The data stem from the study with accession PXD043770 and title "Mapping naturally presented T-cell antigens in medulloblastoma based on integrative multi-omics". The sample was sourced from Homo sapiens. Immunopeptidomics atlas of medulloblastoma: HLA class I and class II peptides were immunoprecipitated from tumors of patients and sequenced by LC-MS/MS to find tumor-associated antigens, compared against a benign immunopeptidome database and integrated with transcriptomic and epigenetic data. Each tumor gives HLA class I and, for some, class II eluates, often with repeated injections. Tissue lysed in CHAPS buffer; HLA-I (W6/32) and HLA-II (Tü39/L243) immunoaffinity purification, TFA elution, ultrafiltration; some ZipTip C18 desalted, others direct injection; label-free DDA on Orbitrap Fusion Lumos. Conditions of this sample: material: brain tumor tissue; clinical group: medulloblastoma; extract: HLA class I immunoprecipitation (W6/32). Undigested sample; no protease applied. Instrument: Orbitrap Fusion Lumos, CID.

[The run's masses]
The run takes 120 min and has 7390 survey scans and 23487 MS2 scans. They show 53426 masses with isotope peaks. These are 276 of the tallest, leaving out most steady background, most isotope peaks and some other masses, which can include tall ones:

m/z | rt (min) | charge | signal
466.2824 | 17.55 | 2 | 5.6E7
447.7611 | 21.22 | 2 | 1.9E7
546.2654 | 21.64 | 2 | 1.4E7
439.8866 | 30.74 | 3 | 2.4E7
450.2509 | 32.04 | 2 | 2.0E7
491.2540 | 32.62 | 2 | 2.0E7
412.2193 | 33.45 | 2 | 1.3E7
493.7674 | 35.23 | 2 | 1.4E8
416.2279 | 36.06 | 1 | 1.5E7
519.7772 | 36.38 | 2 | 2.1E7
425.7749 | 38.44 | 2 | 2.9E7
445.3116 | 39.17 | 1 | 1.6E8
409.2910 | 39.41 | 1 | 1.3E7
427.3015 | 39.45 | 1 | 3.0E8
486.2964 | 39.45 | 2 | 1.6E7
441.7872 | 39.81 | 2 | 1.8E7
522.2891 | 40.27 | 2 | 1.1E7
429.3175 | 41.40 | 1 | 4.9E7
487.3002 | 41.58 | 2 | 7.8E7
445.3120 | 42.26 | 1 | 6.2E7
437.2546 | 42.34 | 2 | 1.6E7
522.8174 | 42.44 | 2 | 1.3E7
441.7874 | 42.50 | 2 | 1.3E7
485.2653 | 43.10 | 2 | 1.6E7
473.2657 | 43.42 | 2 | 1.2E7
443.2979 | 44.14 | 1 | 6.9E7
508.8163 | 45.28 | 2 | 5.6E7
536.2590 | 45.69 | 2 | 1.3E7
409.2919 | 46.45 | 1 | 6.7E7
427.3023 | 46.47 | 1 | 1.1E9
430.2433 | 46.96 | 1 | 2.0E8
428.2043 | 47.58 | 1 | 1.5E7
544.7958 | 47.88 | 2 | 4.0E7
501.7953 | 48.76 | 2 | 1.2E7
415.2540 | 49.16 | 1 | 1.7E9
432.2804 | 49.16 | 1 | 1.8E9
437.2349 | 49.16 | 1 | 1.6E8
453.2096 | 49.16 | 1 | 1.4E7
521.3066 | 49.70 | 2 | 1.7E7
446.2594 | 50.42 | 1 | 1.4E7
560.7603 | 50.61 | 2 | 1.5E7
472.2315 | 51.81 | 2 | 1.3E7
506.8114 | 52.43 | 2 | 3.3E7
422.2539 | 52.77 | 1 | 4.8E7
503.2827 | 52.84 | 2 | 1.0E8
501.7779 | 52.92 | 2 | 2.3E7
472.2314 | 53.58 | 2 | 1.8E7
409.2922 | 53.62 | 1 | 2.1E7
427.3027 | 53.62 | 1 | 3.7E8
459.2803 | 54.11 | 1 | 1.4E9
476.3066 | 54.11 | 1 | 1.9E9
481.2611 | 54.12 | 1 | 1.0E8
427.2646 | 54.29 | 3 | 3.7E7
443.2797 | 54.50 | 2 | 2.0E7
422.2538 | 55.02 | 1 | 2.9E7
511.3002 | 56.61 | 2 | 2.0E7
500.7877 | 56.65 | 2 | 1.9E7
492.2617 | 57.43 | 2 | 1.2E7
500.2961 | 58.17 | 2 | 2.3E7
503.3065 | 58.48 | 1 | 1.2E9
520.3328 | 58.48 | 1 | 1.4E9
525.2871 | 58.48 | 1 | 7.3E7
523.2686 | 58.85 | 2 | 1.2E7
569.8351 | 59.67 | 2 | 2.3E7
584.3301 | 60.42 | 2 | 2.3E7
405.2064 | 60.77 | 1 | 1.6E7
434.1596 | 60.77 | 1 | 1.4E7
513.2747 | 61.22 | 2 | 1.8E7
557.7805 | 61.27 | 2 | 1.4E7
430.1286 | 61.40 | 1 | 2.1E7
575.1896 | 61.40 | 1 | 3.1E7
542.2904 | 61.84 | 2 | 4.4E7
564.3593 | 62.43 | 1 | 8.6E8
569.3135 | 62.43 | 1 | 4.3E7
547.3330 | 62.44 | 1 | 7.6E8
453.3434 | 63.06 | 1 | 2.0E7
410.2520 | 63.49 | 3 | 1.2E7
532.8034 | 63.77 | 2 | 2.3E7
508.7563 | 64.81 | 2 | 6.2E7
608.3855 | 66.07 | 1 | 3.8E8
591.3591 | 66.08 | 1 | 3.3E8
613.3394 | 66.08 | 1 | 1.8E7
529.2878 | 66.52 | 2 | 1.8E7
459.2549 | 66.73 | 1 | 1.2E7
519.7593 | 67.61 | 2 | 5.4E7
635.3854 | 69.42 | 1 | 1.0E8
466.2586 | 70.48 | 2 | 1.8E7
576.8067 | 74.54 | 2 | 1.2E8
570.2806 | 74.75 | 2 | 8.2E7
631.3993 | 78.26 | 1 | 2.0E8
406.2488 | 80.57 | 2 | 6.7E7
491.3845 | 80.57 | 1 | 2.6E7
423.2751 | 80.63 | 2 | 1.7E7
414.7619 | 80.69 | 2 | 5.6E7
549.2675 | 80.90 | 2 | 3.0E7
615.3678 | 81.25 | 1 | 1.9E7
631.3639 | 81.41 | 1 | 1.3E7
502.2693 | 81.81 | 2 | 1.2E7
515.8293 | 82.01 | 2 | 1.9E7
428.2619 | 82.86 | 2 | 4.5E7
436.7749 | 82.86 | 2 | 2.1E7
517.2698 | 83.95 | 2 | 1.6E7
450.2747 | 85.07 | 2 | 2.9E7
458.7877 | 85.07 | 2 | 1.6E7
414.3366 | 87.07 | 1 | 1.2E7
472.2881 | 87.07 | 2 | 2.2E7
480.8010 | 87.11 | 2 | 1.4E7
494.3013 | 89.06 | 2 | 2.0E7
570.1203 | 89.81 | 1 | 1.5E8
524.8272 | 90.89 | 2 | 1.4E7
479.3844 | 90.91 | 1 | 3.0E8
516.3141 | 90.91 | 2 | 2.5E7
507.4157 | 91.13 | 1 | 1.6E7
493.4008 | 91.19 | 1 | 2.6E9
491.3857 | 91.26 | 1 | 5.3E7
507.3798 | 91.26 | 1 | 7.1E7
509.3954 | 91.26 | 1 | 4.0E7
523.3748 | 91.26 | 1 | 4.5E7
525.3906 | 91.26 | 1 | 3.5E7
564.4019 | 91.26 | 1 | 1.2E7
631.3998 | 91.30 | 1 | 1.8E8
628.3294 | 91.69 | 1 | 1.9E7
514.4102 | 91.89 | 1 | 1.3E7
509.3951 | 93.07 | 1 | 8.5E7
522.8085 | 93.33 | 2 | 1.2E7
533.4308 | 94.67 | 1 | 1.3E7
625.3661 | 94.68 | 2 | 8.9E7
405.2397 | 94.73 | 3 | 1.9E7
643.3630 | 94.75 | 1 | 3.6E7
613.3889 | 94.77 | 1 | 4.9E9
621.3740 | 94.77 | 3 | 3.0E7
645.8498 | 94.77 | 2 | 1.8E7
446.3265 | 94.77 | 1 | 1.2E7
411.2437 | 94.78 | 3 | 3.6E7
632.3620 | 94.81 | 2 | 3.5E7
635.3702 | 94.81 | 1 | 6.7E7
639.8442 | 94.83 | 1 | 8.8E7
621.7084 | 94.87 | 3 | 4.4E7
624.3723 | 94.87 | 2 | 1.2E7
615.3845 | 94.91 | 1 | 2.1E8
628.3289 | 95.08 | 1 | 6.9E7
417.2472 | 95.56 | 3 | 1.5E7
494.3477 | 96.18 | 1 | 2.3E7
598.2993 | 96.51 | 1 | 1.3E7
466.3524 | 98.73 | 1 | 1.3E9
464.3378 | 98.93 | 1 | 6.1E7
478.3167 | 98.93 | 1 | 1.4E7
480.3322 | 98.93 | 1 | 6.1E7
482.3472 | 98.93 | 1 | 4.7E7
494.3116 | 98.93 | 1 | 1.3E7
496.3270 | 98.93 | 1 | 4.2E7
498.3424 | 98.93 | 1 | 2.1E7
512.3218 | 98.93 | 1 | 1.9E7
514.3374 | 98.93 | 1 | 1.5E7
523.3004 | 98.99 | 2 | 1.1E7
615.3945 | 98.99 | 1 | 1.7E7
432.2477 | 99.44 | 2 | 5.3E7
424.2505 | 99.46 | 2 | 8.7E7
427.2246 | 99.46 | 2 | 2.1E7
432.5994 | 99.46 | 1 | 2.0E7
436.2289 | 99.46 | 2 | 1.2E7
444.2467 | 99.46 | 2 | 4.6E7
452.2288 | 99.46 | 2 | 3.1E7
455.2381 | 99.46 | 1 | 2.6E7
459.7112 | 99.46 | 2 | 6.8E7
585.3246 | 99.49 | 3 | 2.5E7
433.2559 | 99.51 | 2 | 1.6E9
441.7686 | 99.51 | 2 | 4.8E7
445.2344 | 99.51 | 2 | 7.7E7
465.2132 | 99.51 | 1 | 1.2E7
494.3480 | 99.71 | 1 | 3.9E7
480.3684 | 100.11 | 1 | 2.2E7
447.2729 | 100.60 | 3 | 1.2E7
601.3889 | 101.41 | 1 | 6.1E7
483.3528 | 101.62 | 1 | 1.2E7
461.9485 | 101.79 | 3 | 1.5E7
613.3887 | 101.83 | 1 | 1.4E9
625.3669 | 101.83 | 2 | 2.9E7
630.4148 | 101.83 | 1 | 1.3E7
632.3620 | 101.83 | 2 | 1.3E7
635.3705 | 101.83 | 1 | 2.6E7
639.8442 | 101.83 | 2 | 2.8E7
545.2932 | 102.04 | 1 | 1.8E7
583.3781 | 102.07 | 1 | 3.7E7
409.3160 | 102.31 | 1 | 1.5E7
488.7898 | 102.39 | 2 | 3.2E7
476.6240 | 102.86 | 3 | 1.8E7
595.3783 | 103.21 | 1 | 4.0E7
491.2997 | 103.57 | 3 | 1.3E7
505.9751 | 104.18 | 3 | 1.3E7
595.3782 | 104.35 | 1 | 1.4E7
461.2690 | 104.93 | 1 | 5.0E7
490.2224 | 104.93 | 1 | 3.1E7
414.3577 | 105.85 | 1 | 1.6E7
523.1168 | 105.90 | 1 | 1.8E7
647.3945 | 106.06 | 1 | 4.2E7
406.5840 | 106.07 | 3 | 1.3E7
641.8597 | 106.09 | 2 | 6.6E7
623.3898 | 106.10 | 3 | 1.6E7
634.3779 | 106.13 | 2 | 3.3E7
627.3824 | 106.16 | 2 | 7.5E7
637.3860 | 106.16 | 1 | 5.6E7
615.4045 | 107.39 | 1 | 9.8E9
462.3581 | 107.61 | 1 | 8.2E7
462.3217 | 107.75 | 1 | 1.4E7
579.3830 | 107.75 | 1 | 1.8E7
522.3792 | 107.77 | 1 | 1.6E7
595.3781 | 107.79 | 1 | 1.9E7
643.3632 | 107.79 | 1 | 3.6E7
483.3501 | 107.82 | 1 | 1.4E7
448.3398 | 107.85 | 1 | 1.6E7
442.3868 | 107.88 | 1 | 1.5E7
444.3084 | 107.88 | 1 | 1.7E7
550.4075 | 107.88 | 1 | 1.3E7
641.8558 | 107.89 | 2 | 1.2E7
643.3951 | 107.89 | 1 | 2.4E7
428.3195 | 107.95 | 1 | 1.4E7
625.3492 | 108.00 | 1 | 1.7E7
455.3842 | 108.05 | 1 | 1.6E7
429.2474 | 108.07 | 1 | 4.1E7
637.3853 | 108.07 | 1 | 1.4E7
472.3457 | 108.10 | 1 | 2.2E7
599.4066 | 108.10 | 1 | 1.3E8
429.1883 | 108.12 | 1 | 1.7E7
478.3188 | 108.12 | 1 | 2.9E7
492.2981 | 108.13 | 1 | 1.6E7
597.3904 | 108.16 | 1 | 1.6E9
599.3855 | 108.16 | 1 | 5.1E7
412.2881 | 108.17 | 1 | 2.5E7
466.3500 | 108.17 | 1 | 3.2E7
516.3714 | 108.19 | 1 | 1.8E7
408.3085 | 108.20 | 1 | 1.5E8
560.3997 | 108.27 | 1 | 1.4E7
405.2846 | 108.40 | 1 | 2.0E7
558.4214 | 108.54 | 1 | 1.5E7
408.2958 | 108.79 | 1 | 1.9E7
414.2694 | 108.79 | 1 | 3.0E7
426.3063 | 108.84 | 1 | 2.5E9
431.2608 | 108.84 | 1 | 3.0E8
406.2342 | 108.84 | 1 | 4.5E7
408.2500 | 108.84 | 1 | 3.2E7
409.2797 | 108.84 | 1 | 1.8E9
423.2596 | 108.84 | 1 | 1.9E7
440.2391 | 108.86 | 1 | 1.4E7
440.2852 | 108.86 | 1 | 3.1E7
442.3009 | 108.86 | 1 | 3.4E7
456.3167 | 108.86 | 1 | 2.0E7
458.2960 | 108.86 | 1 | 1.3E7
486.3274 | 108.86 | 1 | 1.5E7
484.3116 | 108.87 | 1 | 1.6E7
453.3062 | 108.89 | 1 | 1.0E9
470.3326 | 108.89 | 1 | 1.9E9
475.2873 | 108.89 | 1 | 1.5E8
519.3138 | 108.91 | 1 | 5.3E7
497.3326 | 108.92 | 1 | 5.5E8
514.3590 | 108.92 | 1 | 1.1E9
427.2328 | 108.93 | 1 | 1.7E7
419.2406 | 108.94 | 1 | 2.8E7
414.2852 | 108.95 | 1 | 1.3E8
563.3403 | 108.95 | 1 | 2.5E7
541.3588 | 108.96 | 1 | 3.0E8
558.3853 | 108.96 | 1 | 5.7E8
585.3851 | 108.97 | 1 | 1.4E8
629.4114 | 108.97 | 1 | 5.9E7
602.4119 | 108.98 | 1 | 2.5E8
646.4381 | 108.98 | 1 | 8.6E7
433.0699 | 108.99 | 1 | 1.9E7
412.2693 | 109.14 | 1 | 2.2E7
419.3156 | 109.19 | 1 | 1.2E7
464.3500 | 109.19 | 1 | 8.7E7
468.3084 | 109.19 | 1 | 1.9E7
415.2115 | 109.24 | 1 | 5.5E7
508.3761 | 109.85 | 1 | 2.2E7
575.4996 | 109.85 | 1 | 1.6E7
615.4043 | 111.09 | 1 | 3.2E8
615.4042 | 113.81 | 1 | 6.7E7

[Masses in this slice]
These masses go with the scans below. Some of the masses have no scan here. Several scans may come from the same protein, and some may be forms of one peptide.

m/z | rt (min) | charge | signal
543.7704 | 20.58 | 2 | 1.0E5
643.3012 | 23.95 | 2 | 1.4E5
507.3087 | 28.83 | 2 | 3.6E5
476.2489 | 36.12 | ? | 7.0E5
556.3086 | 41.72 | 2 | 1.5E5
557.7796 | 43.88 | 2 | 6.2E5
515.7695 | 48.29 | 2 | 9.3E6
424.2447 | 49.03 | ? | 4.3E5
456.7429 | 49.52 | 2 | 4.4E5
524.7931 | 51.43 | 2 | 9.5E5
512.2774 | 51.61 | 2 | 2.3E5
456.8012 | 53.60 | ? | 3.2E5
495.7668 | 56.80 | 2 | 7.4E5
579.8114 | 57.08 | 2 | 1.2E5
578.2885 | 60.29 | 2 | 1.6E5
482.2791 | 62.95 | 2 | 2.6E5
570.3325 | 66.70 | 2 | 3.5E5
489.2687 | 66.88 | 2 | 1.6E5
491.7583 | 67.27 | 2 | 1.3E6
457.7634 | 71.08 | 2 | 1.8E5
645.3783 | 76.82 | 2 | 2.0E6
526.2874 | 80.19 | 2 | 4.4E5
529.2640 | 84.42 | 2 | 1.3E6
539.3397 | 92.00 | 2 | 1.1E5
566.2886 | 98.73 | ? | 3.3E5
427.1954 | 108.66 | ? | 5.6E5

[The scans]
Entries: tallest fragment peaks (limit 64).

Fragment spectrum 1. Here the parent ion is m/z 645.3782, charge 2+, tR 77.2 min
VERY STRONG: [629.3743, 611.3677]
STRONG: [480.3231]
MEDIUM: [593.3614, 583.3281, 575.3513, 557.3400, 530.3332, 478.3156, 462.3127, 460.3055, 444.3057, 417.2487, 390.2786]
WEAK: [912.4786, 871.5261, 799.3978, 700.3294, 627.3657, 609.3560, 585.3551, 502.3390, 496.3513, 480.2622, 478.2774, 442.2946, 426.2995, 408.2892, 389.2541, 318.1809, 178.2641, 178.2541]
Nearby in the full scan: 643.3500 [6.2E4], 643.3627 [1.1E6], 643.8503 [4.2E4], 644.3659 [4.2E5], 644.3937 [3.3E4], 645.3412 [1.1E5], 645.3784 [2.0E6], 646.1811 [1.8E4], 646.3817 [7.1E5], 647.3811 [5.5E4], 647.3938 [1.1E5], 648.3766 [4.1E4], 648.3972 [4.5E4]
Annotated peaks: nothing assigned
Candidate sequences: none found

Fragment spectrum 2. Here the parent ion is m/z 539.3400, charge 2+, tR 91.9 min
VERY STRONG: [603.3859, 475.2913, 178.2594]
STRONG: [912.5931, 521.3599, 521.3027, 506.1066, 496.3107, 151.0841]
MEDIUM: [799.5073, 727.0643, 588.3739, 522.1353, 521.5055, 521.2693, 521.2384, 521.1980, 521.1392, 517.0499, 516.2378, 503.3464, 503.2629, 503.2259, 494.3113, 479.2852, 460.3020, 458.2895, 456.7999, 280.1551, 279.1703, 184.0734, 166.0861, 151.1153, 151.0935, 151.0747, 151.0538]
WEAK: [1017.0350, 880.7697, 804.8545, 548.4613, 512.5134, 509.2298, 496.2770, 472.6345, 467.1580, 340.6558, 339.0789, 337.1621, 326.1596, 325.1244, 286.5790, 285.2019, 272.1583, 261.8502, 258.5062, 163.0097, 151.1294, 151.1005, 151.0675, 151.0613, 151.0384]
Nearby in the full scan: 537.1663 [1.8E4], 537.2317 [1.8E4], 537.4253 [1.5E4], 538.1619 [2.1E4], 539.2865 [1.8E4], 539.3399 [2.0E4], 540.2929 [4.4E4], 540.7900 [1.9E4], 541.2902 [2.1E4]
Annotated peaks: 166.0861: y1, 279.1703: y2, 475.2913: y4, 588.3739: y5, 603.3859: b5, 799.5073: b7, 912.5931: b8, 456.7999: b8^2+
Candidate sequences: {"KTFLIPVLF": "fairly high"}

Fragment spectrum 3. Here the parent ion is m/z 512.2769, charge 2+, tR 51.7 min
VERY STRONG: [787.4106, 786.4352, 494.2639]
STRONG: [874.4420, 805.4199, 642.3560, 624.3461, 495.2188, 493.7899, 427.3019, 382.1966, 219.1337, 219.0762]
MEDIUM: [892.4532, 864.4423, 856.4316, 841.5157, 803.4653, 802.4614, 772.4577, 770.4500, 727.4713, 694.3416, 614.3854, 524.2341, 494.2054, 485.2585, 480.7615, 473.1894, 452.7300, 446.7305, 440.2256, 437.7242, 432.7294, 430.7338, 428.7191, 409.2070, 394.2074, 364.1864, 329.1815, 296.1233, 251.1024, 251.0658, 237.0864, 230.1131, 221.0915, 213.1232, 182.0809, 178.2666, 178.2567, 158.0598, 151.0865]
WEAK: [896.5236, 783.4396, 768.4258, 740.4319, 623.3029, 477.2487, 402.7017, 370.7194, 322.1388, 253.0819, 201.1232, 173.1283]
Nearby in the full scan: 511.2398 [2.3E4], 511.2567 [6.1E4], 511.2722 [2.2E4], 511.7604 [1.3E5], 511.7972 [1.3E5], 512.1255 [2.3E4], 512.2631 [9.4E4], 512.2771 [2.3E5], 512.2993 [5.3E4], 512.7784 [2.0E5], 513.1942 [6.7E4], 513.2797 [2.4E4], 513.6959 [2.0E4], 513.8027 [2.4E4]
Annotated peaks: 219.1337: y2, 382.1966: y3, 642.3560: b6, 805.4199: b7, 892.4532: b8, 446.7305: b8^2+, 201.1232: y2-H2O, 364.1864: y3-H2O, 440.2256: b4-H2O, 624.3461: b6-H2O, 787.4106: b7-H2O, 394.2074: b7-H2O^2+, 874.4420: b8-H2O, 437.7242: b8-H2O^2+
Candidate sequences: {"ETARALYSL": "fairly high"}
Looks chimeric with: GTTKIIINY, charge 2, m/z 511.80; its peaks: 182.0809: y1, 296.1233: y2, 409.2070: y3, 614.3854: b6, 727.4713: b7, 841.5157: b8

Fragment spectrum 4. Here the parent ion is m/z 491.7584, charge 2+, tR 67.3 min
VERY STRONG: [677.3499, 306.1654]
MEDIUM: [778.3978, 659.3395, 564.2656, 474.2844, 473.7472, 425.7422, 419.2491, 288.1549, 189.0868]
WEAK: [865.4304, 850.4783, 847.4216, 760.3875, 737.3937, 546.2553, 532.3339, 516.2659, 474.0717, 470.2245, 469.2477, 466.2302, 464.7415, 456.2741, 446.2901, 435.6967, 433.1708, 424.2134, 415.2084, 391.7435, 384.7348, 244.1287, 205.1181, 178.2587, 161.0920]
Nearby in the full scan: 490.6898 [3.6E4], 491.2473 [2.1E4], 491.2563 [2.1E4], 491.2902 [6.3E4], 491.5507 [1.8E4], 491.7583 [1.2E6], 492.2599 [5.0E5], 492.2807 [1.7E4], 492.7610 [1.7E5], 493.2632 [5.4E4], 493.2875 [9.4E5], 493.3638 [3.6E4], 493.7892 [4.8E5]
Annotated peaks: 205.1181: y2, 306.1654: y3, 419.2491: y4, 532.3339: y5, 564.2656: b5, 677.3499: b6, 778.3978: b7, 865.4304: b8, 288.1549: y3-H2O, 433.1708: b4-H2O, 546.2553: b5-H2O, 659.3395: b6-H2O, 760.3875: b7-H2O, 847.4216: b8-H2O, 161.0920: int(TS-CO), 189.0868: int(TS)
Candidate sequences: {"EASYLITSV": "high"}

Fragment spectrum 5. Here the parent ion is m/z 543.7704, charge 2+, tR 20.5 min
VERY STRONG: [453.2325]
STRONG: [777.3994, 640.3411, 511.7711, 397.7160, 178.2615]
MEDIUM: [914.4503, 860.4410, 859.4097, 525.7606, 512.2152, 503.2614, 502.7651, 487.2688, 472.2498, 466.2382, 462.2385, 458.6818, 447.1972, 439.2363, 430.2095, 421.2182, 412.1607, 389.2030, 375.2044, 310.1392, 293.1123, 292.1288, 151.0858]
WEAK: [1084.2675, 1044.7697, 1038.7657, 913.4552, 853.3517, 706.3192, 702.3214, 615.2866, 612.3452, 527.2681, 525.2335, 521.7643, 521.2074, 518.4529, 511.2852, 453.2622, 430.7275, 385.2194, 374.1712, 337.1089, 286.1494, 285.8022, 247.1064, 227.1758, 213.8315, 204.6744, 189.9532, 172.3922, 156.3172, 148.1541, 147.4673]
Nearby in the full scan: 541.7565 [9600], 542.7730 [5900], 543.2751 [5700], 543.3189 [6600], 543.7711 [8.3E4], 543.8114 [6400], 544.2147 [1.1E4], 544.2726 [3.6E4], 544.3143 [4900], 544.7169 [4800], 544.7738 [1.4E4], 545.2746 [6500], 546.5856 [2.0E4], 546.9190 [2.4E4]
Annotated peaks: 310.1392: y2, 447.1972: y3, 615.2866: y5, 702.3214: y6, 286.1494: b2, 385.2194: b3, 472.2498: b4, 640.3411: b6, 777.3994: b7, 389.2030: b7^2+, 453.2325: b8^2+, 292.1288: y2-H2O, 293.1123: y2-NH3, 612.3452: a6
Candidate sequences: {"REVSPAHQY": "high"}

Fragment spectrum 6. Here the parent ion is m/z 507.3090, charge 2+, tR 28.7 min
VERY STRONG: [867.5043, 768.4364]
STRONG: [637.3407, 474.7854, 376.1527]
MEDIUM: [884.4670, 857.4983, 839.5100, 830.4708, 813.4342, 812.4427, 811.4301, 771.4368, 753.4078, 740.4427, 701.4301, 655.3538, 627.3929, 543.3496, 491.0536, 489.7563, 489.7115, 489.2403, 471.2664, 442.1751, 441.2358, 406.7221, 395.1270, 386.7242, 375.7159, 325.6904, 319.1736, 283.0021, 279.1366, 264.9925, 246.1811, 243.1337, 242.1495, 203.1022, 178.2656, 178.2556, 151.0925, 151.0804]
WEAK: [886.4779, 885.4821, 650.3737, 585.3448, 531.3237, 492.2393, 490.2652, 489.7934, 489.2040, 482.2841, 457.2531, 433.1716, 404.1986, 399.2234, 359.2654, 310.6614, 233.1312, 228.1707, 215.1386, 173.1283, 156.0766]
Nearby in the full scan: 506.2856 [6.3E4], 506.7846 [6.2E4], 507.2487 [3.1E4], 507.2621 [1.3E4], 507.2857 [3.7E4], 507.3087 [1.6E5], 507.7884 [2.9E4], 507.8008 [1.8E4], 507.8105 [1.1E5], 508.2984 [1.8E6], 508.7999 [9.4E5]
Annotated peaks: 246.1811: y2, 359.2654: y3, 543.3496: y5, 471.2664: b4, 655.3538: b6, 768.4364: b7, 867.5043: b8, 228.1707: y2-H2O, 215.1386: y4-NH3^2+, 637.3407: b6-H2O, 319.1736: b6-H2O^2+, 375.7159: b7-H2O^2+, 740.4427: a7, 839.5100: a8
Candidate sequences: {"RLSNPSLVK": "high"}

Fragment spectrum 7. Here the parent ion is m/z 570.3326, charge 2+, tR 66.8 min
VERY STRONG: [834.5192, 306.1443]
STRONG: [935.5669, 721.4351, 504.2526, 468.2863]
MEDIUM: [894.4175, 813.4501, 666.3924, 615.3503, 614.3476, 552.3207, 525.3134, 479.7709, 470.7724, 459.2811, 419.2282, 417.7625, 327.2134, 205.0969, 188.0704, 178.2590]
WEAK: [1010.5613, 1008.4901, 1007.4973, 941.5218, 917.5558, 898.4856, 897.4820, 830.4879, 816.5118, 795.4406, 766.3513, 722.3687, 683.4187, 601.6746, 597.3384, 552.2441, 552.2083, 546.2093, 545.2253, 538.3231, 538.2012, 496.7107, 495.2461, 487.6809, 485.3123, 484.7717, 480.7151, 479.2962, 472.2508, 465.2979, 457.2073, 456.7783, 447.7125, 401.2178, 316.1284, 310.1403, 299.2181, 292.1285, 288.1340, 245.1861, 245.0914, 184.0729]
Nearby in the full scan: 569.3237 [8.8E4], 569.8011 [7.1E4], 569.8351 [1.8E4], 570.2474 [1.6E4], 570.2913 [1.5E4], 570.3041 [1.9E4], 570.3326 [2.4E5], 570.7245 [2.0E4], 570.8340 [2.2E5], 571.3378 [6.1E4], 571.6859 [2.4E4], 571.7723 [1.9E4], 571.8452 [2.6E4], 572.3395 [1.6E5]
Annotated peaks: 205.0969: y1, 306.1443: y2, 419.2282: y3, 615.3503: y5, 813.4501: y7, 327.2134: b3, 525.3134: b5, 721.4351: b7, 834.5192: b8, 417.7625: b8^2+, 935.5669: b9, 468.2863: b9^2+, 288.1340: y2-H2O, 401.2178: y3-H2O, 597.3384: y5-H2O, 795.4406: y7-H2O, 816.5118: b8-H2O, 917.5558: b9-H2O, 459.2811: b9-H2O^2+, 299.2181: a3
Candidate sequences: {"RAVPTPVITW": "high"}

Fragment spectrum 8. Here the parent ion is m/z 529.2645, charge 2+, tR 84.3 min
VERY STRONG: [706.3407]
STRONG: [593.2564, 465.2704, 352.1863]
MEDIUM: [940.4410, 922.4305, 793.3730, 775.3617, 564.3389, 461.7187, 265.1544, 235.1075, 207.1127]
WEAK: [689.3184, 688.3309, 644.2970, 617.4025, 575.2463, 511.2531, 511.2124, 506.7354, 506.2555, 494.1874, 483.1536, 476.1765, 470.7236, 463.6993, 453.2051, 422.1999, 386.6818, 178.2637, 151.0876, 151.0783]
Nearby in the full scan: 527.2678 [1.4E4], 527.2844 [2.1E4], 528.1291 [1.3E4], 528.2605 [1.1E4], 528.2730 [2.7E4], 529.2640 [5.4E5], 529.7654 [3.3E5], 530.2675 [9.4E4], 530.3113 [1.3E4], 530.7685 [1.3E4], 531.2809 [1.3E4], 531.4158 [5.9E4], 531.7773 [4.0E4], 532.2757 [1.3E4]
Annotated peaks: 265.1544: y2, 352.1863: y3, 465.2704: y4, 564.3389: y5, 494.1874: b4, 593.2564: b5, 706.3407: b6, 793.3730: b7, 940.4410: b8, 476.1765: b4-H2O, 575.2463: b5-H2O, 688.3309: b6-H2O, 689.3184: b6-NH3, 775.3617: b7-H2O, 922.4305: b8-H2O, 207.1127: int(SF-CO), 235.1075: int(SF)
Candidate sequences: {"DQSYVISFV": "high"}

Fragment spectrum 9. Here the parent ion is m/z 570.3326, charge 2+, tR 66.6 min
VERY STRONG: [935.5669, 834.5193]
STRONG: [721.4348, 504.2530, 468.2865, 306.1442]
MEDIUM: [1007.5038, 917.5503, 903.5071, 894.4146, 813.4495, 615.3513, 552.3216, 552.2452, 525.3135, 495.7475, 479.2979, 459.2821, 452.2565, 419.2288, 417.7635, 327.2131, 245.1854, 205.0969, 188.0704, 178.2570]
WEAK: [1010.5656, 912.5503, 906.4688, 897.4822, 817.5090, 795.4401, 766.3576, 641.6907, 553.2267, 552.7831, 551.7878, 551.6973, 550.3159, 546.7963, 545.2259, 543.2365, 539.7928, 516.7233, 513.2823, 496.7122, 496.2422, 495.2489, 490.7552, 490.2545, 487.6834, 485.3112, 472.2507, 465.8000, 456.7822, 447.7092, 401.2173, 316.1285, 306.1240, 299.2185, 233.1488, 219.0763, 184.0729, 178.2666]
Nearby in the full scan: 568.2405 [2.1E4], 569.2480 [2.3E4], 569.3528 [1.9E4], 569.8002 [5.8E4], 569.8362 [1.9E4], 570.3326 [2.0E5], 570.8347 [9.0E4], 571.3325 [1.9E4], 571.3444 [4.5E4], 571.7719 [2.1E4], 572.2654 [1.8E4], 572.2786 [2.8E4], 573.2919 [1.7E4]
Same precursor as scan 7 and at about the same time. Shared peaks include that scan's b8^2+, b9, b9^2+, y1, y2, y3, y5 and y7.
Annotated peaks: 205.0969: y1, 306.1442: y2, 419.2288: y3, 615.3513: y5, 813.4495: y7, 327.2131: b3, 525.3135: b5, 721.4348: b7, 834.5193: b8, 417.7635: b8^2+, 935.5669: b9, 468.2865: b9^2+, 401.2173: y3-H2O, 795.4401: y7-H2O, 917.5503: b9-H2O, 459.2821: b9-H2O^2+, 299.2185: a3
Candidate sequences: {"RAVPTPVITW": "high"}

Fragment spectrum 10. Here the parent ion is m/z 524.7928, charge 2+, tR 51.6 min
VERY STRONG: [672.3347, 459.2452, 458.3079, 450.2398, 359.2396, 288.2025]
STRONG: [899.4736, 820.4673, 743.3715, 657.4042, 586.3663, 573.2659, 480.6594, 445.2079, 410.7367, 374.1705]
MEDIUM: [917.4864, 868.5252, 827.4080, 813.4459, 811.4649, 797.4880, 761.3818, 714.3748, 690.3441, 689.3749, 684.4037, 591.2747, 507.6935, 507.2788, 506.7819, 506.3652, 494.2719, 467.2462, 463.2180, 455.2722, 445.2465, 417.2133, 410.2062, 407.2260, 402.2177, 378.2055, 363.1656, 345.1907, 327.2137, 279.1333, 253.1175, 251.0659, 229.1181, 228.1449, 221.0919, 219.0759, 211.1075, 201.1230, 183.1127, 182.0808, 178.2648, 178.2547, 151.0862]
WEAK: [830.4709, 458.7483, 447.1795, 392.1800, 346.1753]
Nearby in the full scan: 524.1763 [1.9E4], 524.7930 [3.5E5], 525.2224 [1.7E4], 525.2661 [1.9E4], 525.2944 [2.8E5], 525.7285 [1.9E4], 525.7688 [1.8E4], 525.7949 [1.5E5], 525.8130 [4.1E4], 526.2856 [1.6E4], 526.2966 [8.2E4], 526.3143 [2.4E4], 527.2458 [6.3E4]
Annotated peaks: 288.2025: y2, 359.2396: y3, 458.3079: y4, 586.3663: y5, 657.4042: y6, 820.4673: y7, 410.7367: y7^2+, 229.1181: b2, 392.1800: b3, 463.2180: b4, 591.2747: b5, 690.3441: b6, 761.3818: b7, 917.4864: b8, 459.2452: b8^2+, 211.1075: b2-H2O, 374.1705: b3-H2O, 445.2079: b4-H2O, 573.2659: b5-H2O, 672.3347: b6-H2O, 743.3715: b7-H2O, 899.4736: b8-H2O, 450.2398: b8-H2O^2+, 201.1230: a2, 228.1449: int(AR), 327.2137: int(VAR), 363.1656: int(YAQ), 455.2722: int(QVAR)
Candidate sequences: {"EVYAQVARL": "high"}

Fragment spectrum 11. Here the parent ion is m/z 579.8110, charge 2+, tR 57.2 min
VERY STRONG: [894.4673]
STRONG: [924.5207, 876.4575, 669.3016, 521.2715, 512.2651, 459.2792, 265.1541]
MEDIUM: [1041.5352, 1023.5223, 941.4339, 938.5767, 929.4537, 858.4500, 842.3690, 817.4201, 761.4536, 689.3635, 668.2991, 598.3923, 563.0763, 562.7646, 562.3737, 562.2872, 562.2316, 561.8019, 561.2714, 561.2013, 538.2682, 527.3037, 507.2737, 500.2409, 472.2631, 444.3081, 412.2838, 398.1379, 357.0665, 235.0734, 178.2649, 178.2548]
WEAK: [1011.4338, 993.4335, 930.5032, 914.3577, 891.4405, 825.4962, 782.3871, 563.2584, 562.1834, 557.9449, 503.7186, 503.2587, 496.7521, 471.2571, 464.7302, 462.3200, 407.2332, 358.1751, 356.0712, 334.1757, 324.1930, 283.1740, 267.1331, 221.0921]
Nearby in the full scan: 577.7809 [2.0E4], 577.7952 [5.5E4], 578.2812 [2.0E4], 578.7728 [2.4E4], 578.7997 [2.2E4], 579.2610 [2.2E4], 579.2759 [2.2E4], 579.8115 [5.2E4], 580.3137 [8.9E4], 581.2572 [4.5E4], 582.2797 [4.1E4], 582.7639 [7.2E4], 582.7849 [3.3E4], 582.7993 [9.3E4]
Annotated peaks: 265.1541: y2, 689.3635: y6, 817.4201: y7, 930.5032: y8, 894.4673: b8, 1041.5352: b9, 521.2715: b9^2+, 324.1930: b3-H2O, 876.4575: b8-H2O, 1023.5223: b9-H2O, 512.2651: b9-H2O^2+, 334.1757: int(SVF)
Candidate sequences: {"EVLQTHSVFV": "high"}

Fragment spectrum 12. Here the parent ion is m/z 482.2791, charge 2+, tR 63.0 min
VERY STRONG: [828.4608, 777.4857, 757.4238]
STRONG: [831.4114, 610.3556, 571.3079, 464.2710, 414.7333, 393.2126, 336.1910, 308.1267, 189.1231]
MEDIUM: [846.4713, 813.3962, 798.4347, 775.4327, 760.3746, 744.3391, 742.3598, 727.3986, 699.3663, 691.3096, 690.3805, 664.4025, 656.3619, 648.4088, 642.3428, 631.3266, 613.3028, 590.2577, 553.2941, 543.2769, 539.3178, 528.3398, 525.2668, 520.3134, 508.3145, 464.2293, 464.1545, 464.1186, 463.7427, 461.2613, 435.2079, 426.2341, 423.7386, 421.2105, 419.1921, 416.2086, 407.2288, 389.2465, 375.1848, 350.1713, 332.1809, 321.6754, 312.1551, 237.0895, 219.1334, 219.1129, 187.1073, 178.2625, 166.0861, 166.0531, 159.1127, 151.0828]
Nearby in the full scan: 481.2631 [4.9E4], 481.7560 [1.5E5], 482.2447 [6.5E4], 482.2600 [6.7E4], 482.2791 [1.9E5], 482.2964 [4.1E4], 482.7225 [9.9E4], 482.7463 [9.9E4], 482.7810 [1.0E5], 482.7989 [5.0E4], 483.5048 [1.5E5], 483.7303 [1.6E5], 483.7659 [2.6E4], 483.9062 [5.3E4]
Annotated peaks: 189.1231: y2, 336.1910: y3, 407.2288: y4, 520.3134: y5, 648.4088: y6, 775.4327: b7, 846.4713: b8, 423.7386: b8^2+, 426.2341: b4-H2O, 539.3178: b5-H2O, 610.3556: b6-H2O, 757.4238: b7-H2O, 828.4608: b8-H2O, 414.7333: b8-H2O^2+
Candidate sequences: {"ESVKIAFAV": "high"}

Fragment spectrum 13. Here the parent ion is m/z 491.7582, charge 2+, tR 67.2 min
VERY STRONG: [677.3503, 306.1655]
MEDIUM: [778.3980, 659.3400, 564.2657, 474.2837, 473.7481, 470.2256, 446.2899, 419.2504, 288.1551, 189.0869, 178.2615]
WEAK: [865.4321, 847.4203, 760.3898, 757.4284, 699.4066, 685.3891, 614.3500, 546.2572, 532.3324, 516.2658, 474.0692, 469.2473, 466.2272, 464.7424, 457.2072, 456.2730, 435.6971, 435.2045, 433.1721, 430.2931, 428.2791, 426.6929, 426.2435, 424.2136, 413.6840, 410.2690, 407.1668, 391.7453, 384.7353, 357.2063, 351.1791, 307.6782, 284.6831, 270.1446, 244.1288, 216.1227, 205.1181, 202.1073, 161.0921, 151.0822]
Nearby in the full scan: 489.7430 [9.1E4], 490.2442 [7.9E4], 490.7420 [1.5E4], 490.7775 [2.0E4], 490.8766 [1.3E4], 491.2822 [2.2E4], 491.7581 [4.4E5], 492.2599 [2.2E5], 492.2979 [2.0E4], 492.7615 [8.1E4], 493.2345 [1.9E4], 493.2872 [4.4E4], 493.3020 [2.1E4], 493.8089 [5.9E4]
Same precursor as scan 4 and at about the same time. The peaks in common include scan 4's b5, b6, b7, b8, y2, y3, y4 and y5.
Annotated peaks: 205.1181: y2, 306.1655: y3, 419.2504: y4, 532.3324: y5, 564.2657: b5, 677.3503: b6, 778.3980: b7, 865.4321: b8, 288.1551: y3-H2O, 433.1721: b4-H2O, 546.2572: b5-H2O, 659.3400: b6-H2O, 760.3898: b7-H2O, 847.4203: b8-H2O, 161.0921: int(TS-CO), 189.0869: int(TS)
Candidate sequences: {"EASYLITSV": "high"}

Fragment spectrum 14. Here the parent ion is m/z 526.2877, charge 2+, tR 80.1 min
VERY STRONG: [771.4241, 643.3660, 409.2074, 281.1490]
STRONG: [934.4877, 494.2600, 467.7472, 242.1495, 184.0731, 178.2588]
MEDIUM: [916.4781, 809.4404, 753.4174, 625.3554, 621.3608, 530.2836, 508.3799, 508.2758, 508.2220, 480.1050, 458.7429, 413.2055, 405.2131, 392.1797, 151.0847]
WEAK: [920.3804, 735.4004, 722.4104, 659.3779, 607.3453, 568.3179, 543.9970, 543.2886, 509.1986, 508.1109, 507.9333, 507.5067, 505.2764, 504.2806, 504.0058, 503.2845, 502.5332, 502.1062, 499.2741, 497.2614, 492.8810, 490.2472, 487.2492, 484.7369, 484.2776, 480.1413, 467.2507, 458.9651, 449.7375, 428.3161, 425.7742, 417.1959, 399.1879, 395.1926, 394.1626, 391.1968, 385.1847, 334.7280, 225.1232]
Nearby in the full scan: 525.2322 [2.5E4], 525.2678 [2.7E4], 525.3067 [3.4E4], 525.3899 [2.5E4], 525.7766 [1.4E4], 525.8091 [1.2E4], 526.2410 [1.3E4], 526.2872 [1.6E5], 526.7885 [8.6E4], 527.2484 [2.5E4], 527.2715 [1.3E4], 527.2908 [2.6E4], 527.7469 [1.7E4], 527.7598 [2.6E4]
Annotated peaks: 281.1490: y2, 409.2074: y3, 621.3608: y5, 722.4104: y6, 809.4404: y7, 530.2836: b5, 643.3660: b6, 771.4241: b7, 934.4877: b8, 391.1968: y3-H2O, 392.1797: y3-NH3, 504.2806: y4-H2O, 225.1232: b2-H2O, 413.2055: b4-H2O, 625.3554: b6-H2O, 753.4174: b7-H2O, 916.4781: b8-H2O, 242.1495: int(LQ), 405.2131: int(LQY)
Candidate sequences: {"EISTVLQYV": "high"}

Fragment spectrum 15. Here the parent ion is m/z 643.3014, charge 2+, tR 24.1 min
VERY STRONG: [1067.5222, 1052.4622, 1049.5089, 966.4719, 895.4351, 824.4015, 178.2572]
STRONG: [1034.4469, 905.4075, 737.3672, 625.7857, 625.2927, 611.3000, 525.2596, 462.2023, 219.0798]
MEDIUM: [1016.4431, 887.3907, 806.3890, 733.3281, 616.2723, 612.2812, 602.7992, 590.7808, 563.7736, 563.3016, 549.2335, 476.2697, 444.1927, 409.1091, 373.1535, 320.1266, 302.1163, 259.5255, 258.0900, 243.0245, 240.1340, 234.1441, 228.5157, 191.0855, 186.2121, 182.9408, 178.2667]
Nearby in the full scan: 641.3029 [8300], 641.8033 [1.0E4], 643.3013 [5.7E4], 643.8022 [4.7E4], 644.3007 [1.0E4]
Annotated peaks: nothing assigned
Candidate sequences: not identified

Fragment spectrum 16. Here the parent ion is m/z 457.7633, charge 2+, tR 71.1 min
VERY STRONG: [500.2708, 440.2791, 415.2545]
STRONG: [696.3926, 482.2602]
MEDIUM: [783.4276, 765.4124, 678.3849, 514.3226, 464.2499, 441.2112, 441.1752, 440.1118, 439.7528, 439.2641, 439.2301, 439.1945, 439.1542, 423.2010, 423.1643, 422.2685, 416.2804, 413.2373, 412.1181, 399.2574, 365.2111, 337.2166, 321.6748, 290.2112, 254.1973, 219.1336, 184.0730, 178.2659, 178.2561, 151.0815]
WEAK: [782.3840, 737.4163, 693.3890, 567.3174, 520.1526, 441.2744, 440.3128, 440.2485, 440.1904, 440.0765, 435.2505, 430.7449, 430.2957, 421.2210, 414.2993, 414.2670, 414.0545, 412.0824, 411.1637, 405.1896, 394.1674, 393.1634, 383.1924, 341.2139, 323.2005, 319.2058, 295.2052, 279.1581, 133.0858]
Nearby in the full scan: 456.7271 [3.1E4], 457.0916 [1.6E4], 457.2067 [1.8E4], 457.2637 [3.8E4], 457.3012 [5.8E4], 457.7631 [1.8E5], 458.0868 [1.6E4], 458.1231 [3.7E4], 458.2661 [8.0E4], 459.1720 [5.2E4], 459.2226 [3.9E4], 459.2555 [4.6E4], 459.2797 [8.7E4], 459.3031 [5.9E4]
Annotated peaks: 219.1336: y2, 415.2545: y4, 514.3226: y5, 500.2708: b5, 696.3926: b7, 783.4276: b8, 383.1924: b4-H2O, 482.2602: b5-H2O, 678.3849: b7-H2O, 765.4124: b8-H2O
Candidate sequences: {"EIASVPVSL": "high"}

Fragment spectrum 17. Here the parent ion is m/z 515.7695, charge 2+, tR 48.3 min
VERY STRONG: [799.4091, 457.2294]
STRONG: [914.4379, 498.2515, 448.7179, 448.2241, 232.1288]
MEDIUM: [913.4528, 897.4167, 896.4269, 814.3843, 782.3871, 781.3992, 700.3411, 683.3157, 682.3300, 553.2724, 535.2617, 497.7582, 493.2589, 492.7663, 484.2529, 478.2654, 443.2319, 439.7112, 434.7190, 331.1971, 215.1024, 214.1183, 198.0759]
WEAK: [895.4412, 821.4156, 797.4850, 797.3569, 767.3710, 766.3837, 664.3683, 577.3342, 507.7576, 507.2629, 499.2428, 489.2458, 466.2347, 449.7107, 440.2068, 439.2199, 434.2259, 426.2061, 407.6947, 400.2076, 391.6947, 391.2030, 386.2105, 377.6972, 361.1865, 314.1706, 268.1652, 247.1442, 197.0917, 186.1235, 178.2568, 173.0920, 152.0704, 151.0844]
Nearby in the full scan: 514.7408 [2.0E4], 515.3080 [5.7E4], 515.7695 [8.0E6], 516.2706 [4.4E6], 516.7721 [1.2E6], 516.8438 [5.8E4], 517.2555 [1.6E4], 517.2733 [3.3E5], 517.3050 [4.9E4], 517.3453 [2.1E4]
Annotated peaks: 232.1288: y2, 331.1971: y3, 478.2654: y4, 577.3342: y5, 664.3683: y6, 553.2724: b5, 700.3411: b6, 799.4091: b7, 400.2076: b7^2+, 913.4528: b8, 457.2294: b8^2+, 214.1183: y2-H2O, 215.1024: y2-NH3, 314.1706: y3-NH3, 535.2617: b5-H2O, 682.3300: b6-H2O, 683.3157: b6-NH3, 781.3992: b7-H2O, 782.3871: b7-NH3, 391.2030: b7-H2O^2+, 391.6947: b7-NH3^2+, 895.4412: b8-H2O, 896.4269: b8-NH3, 448.2241: b8-H2O^2+, 448.7179: b8-NH3^2+, 247.1442: int(VF), 361.1865: int(FVN)
Candidate sequences: {"QTHSVFVNV": "high"}

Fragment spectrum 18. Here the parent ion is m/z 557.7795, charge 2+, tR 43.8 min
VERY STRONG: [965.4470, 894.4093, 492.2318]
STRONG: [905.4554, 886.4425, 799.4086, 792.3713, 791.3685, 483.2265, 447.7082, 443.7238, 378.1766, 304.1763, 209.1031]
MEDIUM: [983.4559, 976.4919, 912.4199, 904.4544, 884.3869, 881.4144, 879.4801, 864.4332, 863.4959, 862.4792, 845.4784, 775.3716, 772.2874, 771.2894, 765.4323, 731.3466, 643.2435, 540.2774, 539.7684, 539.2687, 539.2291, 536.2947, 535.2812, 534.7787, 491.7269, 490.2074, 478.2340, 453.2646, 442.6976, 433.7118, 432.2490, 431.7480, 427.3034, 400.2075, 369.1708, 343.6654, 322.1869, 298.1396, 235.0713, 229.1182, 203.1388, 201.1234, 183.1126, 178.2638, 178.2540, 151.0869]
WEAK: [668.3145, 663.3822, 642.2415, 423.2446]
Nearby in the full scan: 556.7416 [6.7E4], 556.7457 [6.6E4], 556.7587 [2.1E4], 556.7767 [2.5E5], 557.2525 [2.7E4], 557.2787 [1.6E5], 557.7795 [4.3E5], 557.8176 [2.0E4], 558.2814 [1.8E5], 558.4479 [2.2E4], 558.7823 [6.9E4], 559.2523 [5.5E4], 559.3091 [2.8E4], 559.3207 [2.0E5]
Annotated peaks: 203.1388: y2, 799.4086: y7, 400.2075: y7^2+, 886.4425: y8, 443.7238: y8^2+, 229.1182: b2, 912.4199: b8, 983.4559: b9, 492.2318: b9^2+, 298.1396: b3-H2O, 731.3466: b7-H2O, 894.4093: b8-H2O, 447.7082: b8-H2O^2+, 965.4470: b9-H2O, 483.2265: b9-H2O^2+, 201.1234: a2, 209.1031: int(AH), 668.3145: int(PAHQYA)
Candidate sequences: {"EVSPAHQYAL": "fairly high"}

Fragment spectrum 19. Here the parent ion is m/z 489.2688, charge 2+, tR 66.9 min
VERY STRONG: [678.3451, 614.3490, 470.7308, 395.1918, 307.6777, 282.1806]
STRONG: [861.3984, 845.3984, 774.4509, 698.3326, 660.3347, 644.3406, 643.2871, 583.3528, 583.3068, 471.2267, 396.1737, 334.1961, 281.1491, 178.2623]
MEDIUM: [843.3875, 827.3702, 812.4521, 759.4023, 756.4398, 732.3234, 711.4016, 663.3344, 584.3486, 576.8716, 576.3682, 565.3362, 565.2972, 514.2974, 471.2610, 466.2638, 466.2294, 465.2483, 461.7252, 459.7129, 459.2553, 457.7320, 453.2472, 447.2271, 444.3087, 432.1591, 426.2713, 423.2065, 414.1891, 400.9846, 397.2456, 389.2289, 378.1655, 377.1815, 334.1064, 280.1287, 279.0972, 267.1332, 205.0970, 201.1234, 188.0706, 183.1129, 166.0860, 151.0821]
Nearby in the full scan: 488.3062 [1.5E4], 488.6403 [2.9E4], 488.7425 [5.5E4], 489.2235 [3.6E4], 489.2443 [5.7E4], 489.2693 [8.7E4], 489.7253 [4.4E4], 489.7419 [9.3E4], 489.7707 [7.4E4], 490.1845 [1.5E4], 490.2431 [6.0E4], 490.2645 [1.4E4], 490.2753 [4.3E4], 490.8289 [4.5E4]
Annotated peaks: 166.0860: y1, 267.1332: y2, 395.1918: y3, 678.3451: y6, 201.1234: b2, 397.2456: b4, 711.4016: b7, 812.4521: b8, 377.1815: y3-H2O, 378.1655: y3-NH3, 660.3347: y6-H2O, 759.4023: y7-H2O, 183.1129: b2-H2O, 282.1806: b3-H2O, 466.2638: b5-H2O, 565.3362: b6-H2O
Candidate sequences: {"VTVPSVQTF": "high"}
Looks chimeric with: ESVGPIDYV, charge 2, m/z 489.74; its peaks: 281.1491: y2, 396.1737: y3, 583.3068: b6, 663.3344: y6, 698.3326: b7, 861.3984: b8

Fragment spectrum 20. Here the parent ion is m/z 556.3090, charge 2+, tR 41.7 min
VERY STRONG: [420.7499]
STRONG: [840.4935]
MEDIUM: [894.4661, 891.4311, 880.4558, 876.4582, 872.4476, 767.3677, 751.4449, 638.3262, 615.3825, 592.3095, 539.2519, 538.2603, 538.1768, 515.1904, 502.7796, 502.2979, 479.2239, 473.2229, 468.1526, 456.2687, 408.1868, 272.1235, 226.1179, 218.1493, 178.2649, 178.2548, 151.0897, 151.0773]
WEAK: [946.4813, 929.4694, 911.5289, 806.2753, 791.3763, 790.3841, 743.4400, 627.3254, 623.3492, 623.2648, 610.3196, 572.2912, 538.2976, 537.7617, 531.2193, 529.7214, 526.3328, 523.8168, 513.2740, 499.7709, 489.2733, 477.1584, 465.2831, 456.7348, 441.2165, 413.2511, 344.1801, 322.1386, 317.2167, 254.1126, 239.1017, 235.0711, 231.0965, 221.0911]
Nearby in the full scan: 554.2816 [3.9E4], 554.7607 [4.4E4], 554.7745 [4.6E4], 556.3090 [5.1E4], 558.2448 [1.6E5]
Annotated peaks: 218.1493: y2, 317.2167: y3, 502.2979: y5, 615.3825: y6, 743.4400: y8, 840.4935: y9, 420.7499: y9^2+, 911.5289: y10, 456.2687: y10^2+, 272.1235: b3, 610.3196: b7, 894.4661: b10, 254.1126: b3-H2O, 408.1868: b5-H2O, 479.2239: b6-H2O, 592.3095: b7-H2O, 876.4582: b10-H2O, 502.7796: b11-H2O^2+, 226.1179: int(APG), 413.2511: int(GQVK)
Candidate sequences: {"EAAPGALGQVKA": "high"}

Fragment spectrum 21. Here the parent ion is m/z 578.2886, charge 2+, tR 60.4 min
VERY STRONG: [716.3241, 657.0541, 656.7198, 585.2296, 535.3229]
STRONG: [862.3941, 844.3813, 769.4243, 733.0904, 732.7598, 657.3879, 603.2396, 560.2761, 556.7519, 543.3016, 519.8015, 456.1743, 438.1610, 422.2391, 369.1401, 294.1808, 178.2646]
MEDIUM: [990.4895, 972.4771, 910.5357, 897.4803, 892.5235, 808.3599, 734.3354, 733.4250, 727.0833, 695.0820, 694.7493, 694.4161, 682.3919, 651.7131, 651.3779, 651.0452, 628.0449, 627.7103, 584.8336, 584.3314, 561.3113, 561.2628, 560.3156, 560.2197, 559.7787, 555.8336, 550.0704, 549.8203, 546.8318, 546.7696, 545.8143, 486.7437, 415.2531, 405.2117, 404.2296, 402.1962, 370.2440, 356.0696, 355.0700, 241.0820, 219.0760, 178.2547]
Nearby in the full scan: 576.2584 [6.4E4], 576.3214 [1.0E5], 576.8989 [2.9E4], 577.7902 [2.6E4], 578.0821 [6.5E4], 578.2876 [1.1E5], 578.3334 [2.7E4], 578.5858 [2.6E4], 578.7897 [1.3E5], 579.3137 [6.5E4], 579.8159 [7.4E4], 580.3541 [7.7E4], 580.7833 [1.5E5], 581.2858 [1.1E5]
Annotated peaks: 294.1808: y2, 422.2391: y3, 535.3229: y4, 682.3919: y5, 769.4243: y6, 897.4803: y7, 734.3354: b6, 862.3941: b7, 990.4895: b8, 404.2296: y3-H2O, 405.2117: y3-NH3, 241.0820: b2-H2O, 369.1401: b3-H2O, 456.1743: b4-H2O, 603.2396: b5-H2O, 716.3241: b6-H2O, 844.3813: b7-H2O, 972.4771: b8-H2O, 486.7437: b8-H2O^2+, 370.2440: int(LQK)
Candidate sequences: {"EEQSFLQKF": "high"}

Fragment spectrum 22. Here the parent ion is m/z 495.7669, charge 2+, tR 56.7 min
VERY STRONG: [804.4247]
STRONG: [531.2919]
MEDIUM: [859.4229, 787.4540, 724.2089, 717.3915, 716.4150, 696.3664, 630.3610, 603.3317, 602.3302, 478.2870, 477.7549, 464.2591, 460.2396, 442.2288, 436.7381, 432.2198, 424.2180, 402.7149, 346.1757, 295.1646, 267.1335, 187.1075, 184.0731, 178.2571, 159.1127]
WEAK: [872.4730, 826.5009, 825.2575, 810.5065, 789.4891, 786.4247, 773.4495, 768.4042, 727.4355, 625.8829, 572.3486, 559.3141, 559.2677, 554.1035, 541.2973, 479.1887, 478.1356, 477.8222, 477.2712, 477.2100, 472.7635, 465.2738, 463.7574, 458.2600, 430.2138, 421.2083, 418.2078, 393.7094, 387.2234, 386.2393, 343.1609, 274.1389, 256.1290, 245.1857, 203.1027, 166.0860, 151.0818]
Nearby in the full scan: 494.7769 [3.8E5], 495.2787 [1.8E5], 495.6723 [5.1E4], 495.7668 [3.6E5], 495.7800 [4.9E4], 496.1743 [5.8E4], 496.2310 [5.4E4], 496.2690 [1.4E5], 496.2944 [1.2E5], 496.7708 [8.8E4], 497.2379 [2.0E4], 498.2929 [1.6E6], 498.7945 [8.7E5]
Annotated peaks: 295.1646: y2, 432.2198: y3, 531.2919: y4, 630.3610: y5, 717.3915: y6, 804.4247: y7, 402.7149: y7^2+, 187.1075: b2, 274.1389: b3, 460.2396: b5, 696.3664: b7, 859.4229: b8, 430.2138: b8^2+, 393.7094: y7-H2O^2+, 256.1290: b3-H2O, 343.1609: b4-H2O, 442.2288: b5-H2O, 541.2973: b6-H2O, 421.2083: b8-H2O^2+, 159.1127: a2
Candidate sequences: {"SVSSVVHYL": "high"}
Looks chimeric with: TTALAIYHV, charge 2, m/z 494.78; its peaks: 203.1027: b2, 387.2234: b4, 418.2078: y3, 458.2600: b5, 602.3302: y5

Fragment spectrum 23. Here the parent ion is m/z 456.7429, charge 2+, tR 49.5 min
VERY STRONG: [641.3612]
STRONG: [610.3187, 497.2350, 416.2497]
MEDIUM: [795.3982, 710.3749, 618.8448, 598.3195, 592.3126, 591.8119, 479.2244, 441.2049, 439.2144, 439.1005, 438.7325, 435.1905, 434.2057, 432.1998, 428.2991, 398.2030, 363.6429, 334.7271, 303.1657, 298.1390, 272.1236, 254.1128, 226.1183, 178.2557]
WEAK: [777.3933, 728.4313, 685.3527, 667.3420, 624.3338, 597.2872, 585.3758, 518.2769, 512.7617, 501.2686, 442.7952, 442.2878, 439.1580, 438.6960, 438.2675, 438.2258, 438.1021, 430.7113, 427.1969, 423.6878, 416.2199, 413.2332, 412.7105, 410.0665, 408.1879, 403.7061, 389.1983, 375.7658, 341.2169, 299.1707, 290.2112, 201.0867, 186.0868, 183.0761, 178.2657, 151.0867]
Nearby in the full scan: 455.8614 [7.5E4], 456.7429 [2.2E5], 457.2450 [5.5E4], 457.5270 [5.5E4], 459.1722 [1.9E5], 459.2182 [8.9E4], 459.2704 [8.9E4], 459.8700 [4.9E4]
Compared with scan 20, the neutral mass is about 199.13 Da lighter. Recurring here: scan 20's b3 and b7. Shifted by that mass: that scan's y5 to 303.1657 (y3 here), y6 to 416.2497 (y4 here), y9 to 641.3612 (y7 here).
Annotated peaks: 303.1657: y3, 416.2497: y4, 641.3612: y7, 201.0867: b2, 272.1236: b3, 497.2350: b6, 610.3187: b7, 667.3420: b8, 795.3982: b9, 624.3338: y7-NH3, 183.0761: b2-H2O, 254.1128: b3-H2O, 408.1879: b5-H2O, 479.2244: b6-H2O, 592.3126: b7-H2O, 777.3933: b9-H2O, 186.0868: int(GQ), 226.1183: int(APG), 299.1707: int(LGQ)
Candidate sequences: {"EAAPGALGQV": "high"}

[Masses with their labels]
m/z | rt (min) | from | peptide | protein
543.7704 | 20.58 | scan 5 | REVSPAHQY | RABAC1
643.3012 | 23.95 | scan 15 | unlabelled | -
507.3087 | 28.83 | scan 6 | RLSNPSLVK | BAZ1A
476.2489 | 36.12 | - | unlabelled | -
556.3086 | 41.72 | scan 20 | EAAPGALGQVKA | DGCR8
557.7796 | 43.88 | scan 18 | EVSPAHQYAL | RABAC1
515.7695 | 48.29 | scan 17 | QTHSVFVNV | SBDS
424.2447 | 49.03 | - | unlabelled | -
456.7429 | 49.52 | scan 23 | EAAPGALGQV | DGCR8
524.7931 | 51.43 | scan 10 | EVYAQVARL | SIN3A
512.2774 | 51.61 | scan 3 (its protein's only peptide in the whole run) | ETARALYSL | ADPRH (rests on one peptide)
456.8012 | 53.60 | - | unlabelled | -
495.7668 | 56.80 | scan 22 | SVSSVVHYL | BAZ1A
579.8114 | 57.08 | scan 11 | EVLQTHSVFV | SBDS
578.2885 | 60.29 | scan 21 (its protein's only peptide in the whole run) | EEQSFLQKF | PER2 (rests on one peptide)
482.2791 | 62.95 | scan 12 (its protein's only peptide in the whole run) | ESVKIAFAV | ELP2 (rests on one peptide)
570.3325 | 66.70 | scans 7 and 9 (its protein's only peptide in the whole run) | RAVPTPVITW | IGFBPL1 (rests on one peptide)
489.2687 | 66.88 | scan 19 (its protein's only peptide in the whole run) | VTVPSVQTF | VAT1 (rests on one peptide)
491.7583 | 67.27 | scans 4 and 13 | EASYLITSV | ACSL4
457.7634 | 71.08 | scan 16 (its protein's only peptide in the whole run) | EIASVPVSL | WRAP73 (rests on one peptide)
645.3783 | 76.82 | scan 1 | unlabelled | -
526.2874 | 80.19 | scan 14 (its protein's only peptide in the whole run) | EISTVLQYV | NUP205 (rests on one peptide)
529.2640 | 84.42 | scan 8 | DQSYVISFV | ACSL4
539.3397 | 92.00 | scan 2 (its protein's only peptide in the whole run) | KTFLIPVLF | HERC3 (rests on one peptide)
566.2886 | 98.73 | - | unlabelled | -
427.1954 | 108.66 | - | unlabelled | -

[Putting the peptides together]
- Scans 4, 8 and 13: 2 peptides of Long-chain-fatty-acid--CoA ligase 4 (ACSL4, O60488). These scans cover residues 197-205 and 608-616 of its 711 residues.
- Scans 5 and 18: 2 peptides of Prenylated Rab acceptor protein 1 (RABAC1, Q9UI14). These scans cover residues 124-134 of its 185 residues.
- Scans 6 and 22: 2 peptides of Bromodomain adjacent to zinc finger domain protein 1A (BAZ1A, Q9NRL2). These scans cover residues 590-598 and 1072-1080 of its 1556 residues.
- Scans 11 and 17: 2 peptides of Ribosome maturation protein SBDS (SBDS, Q9Y3A5). These scans cover residues 49-60 of its 250 residues.
- Scans 20 and 23: 2 peptides of Microprocessor complex subunit DGCR8 (DGCR8, Q8WYQ5). These scans cover residues 414-425 of its 773 residues.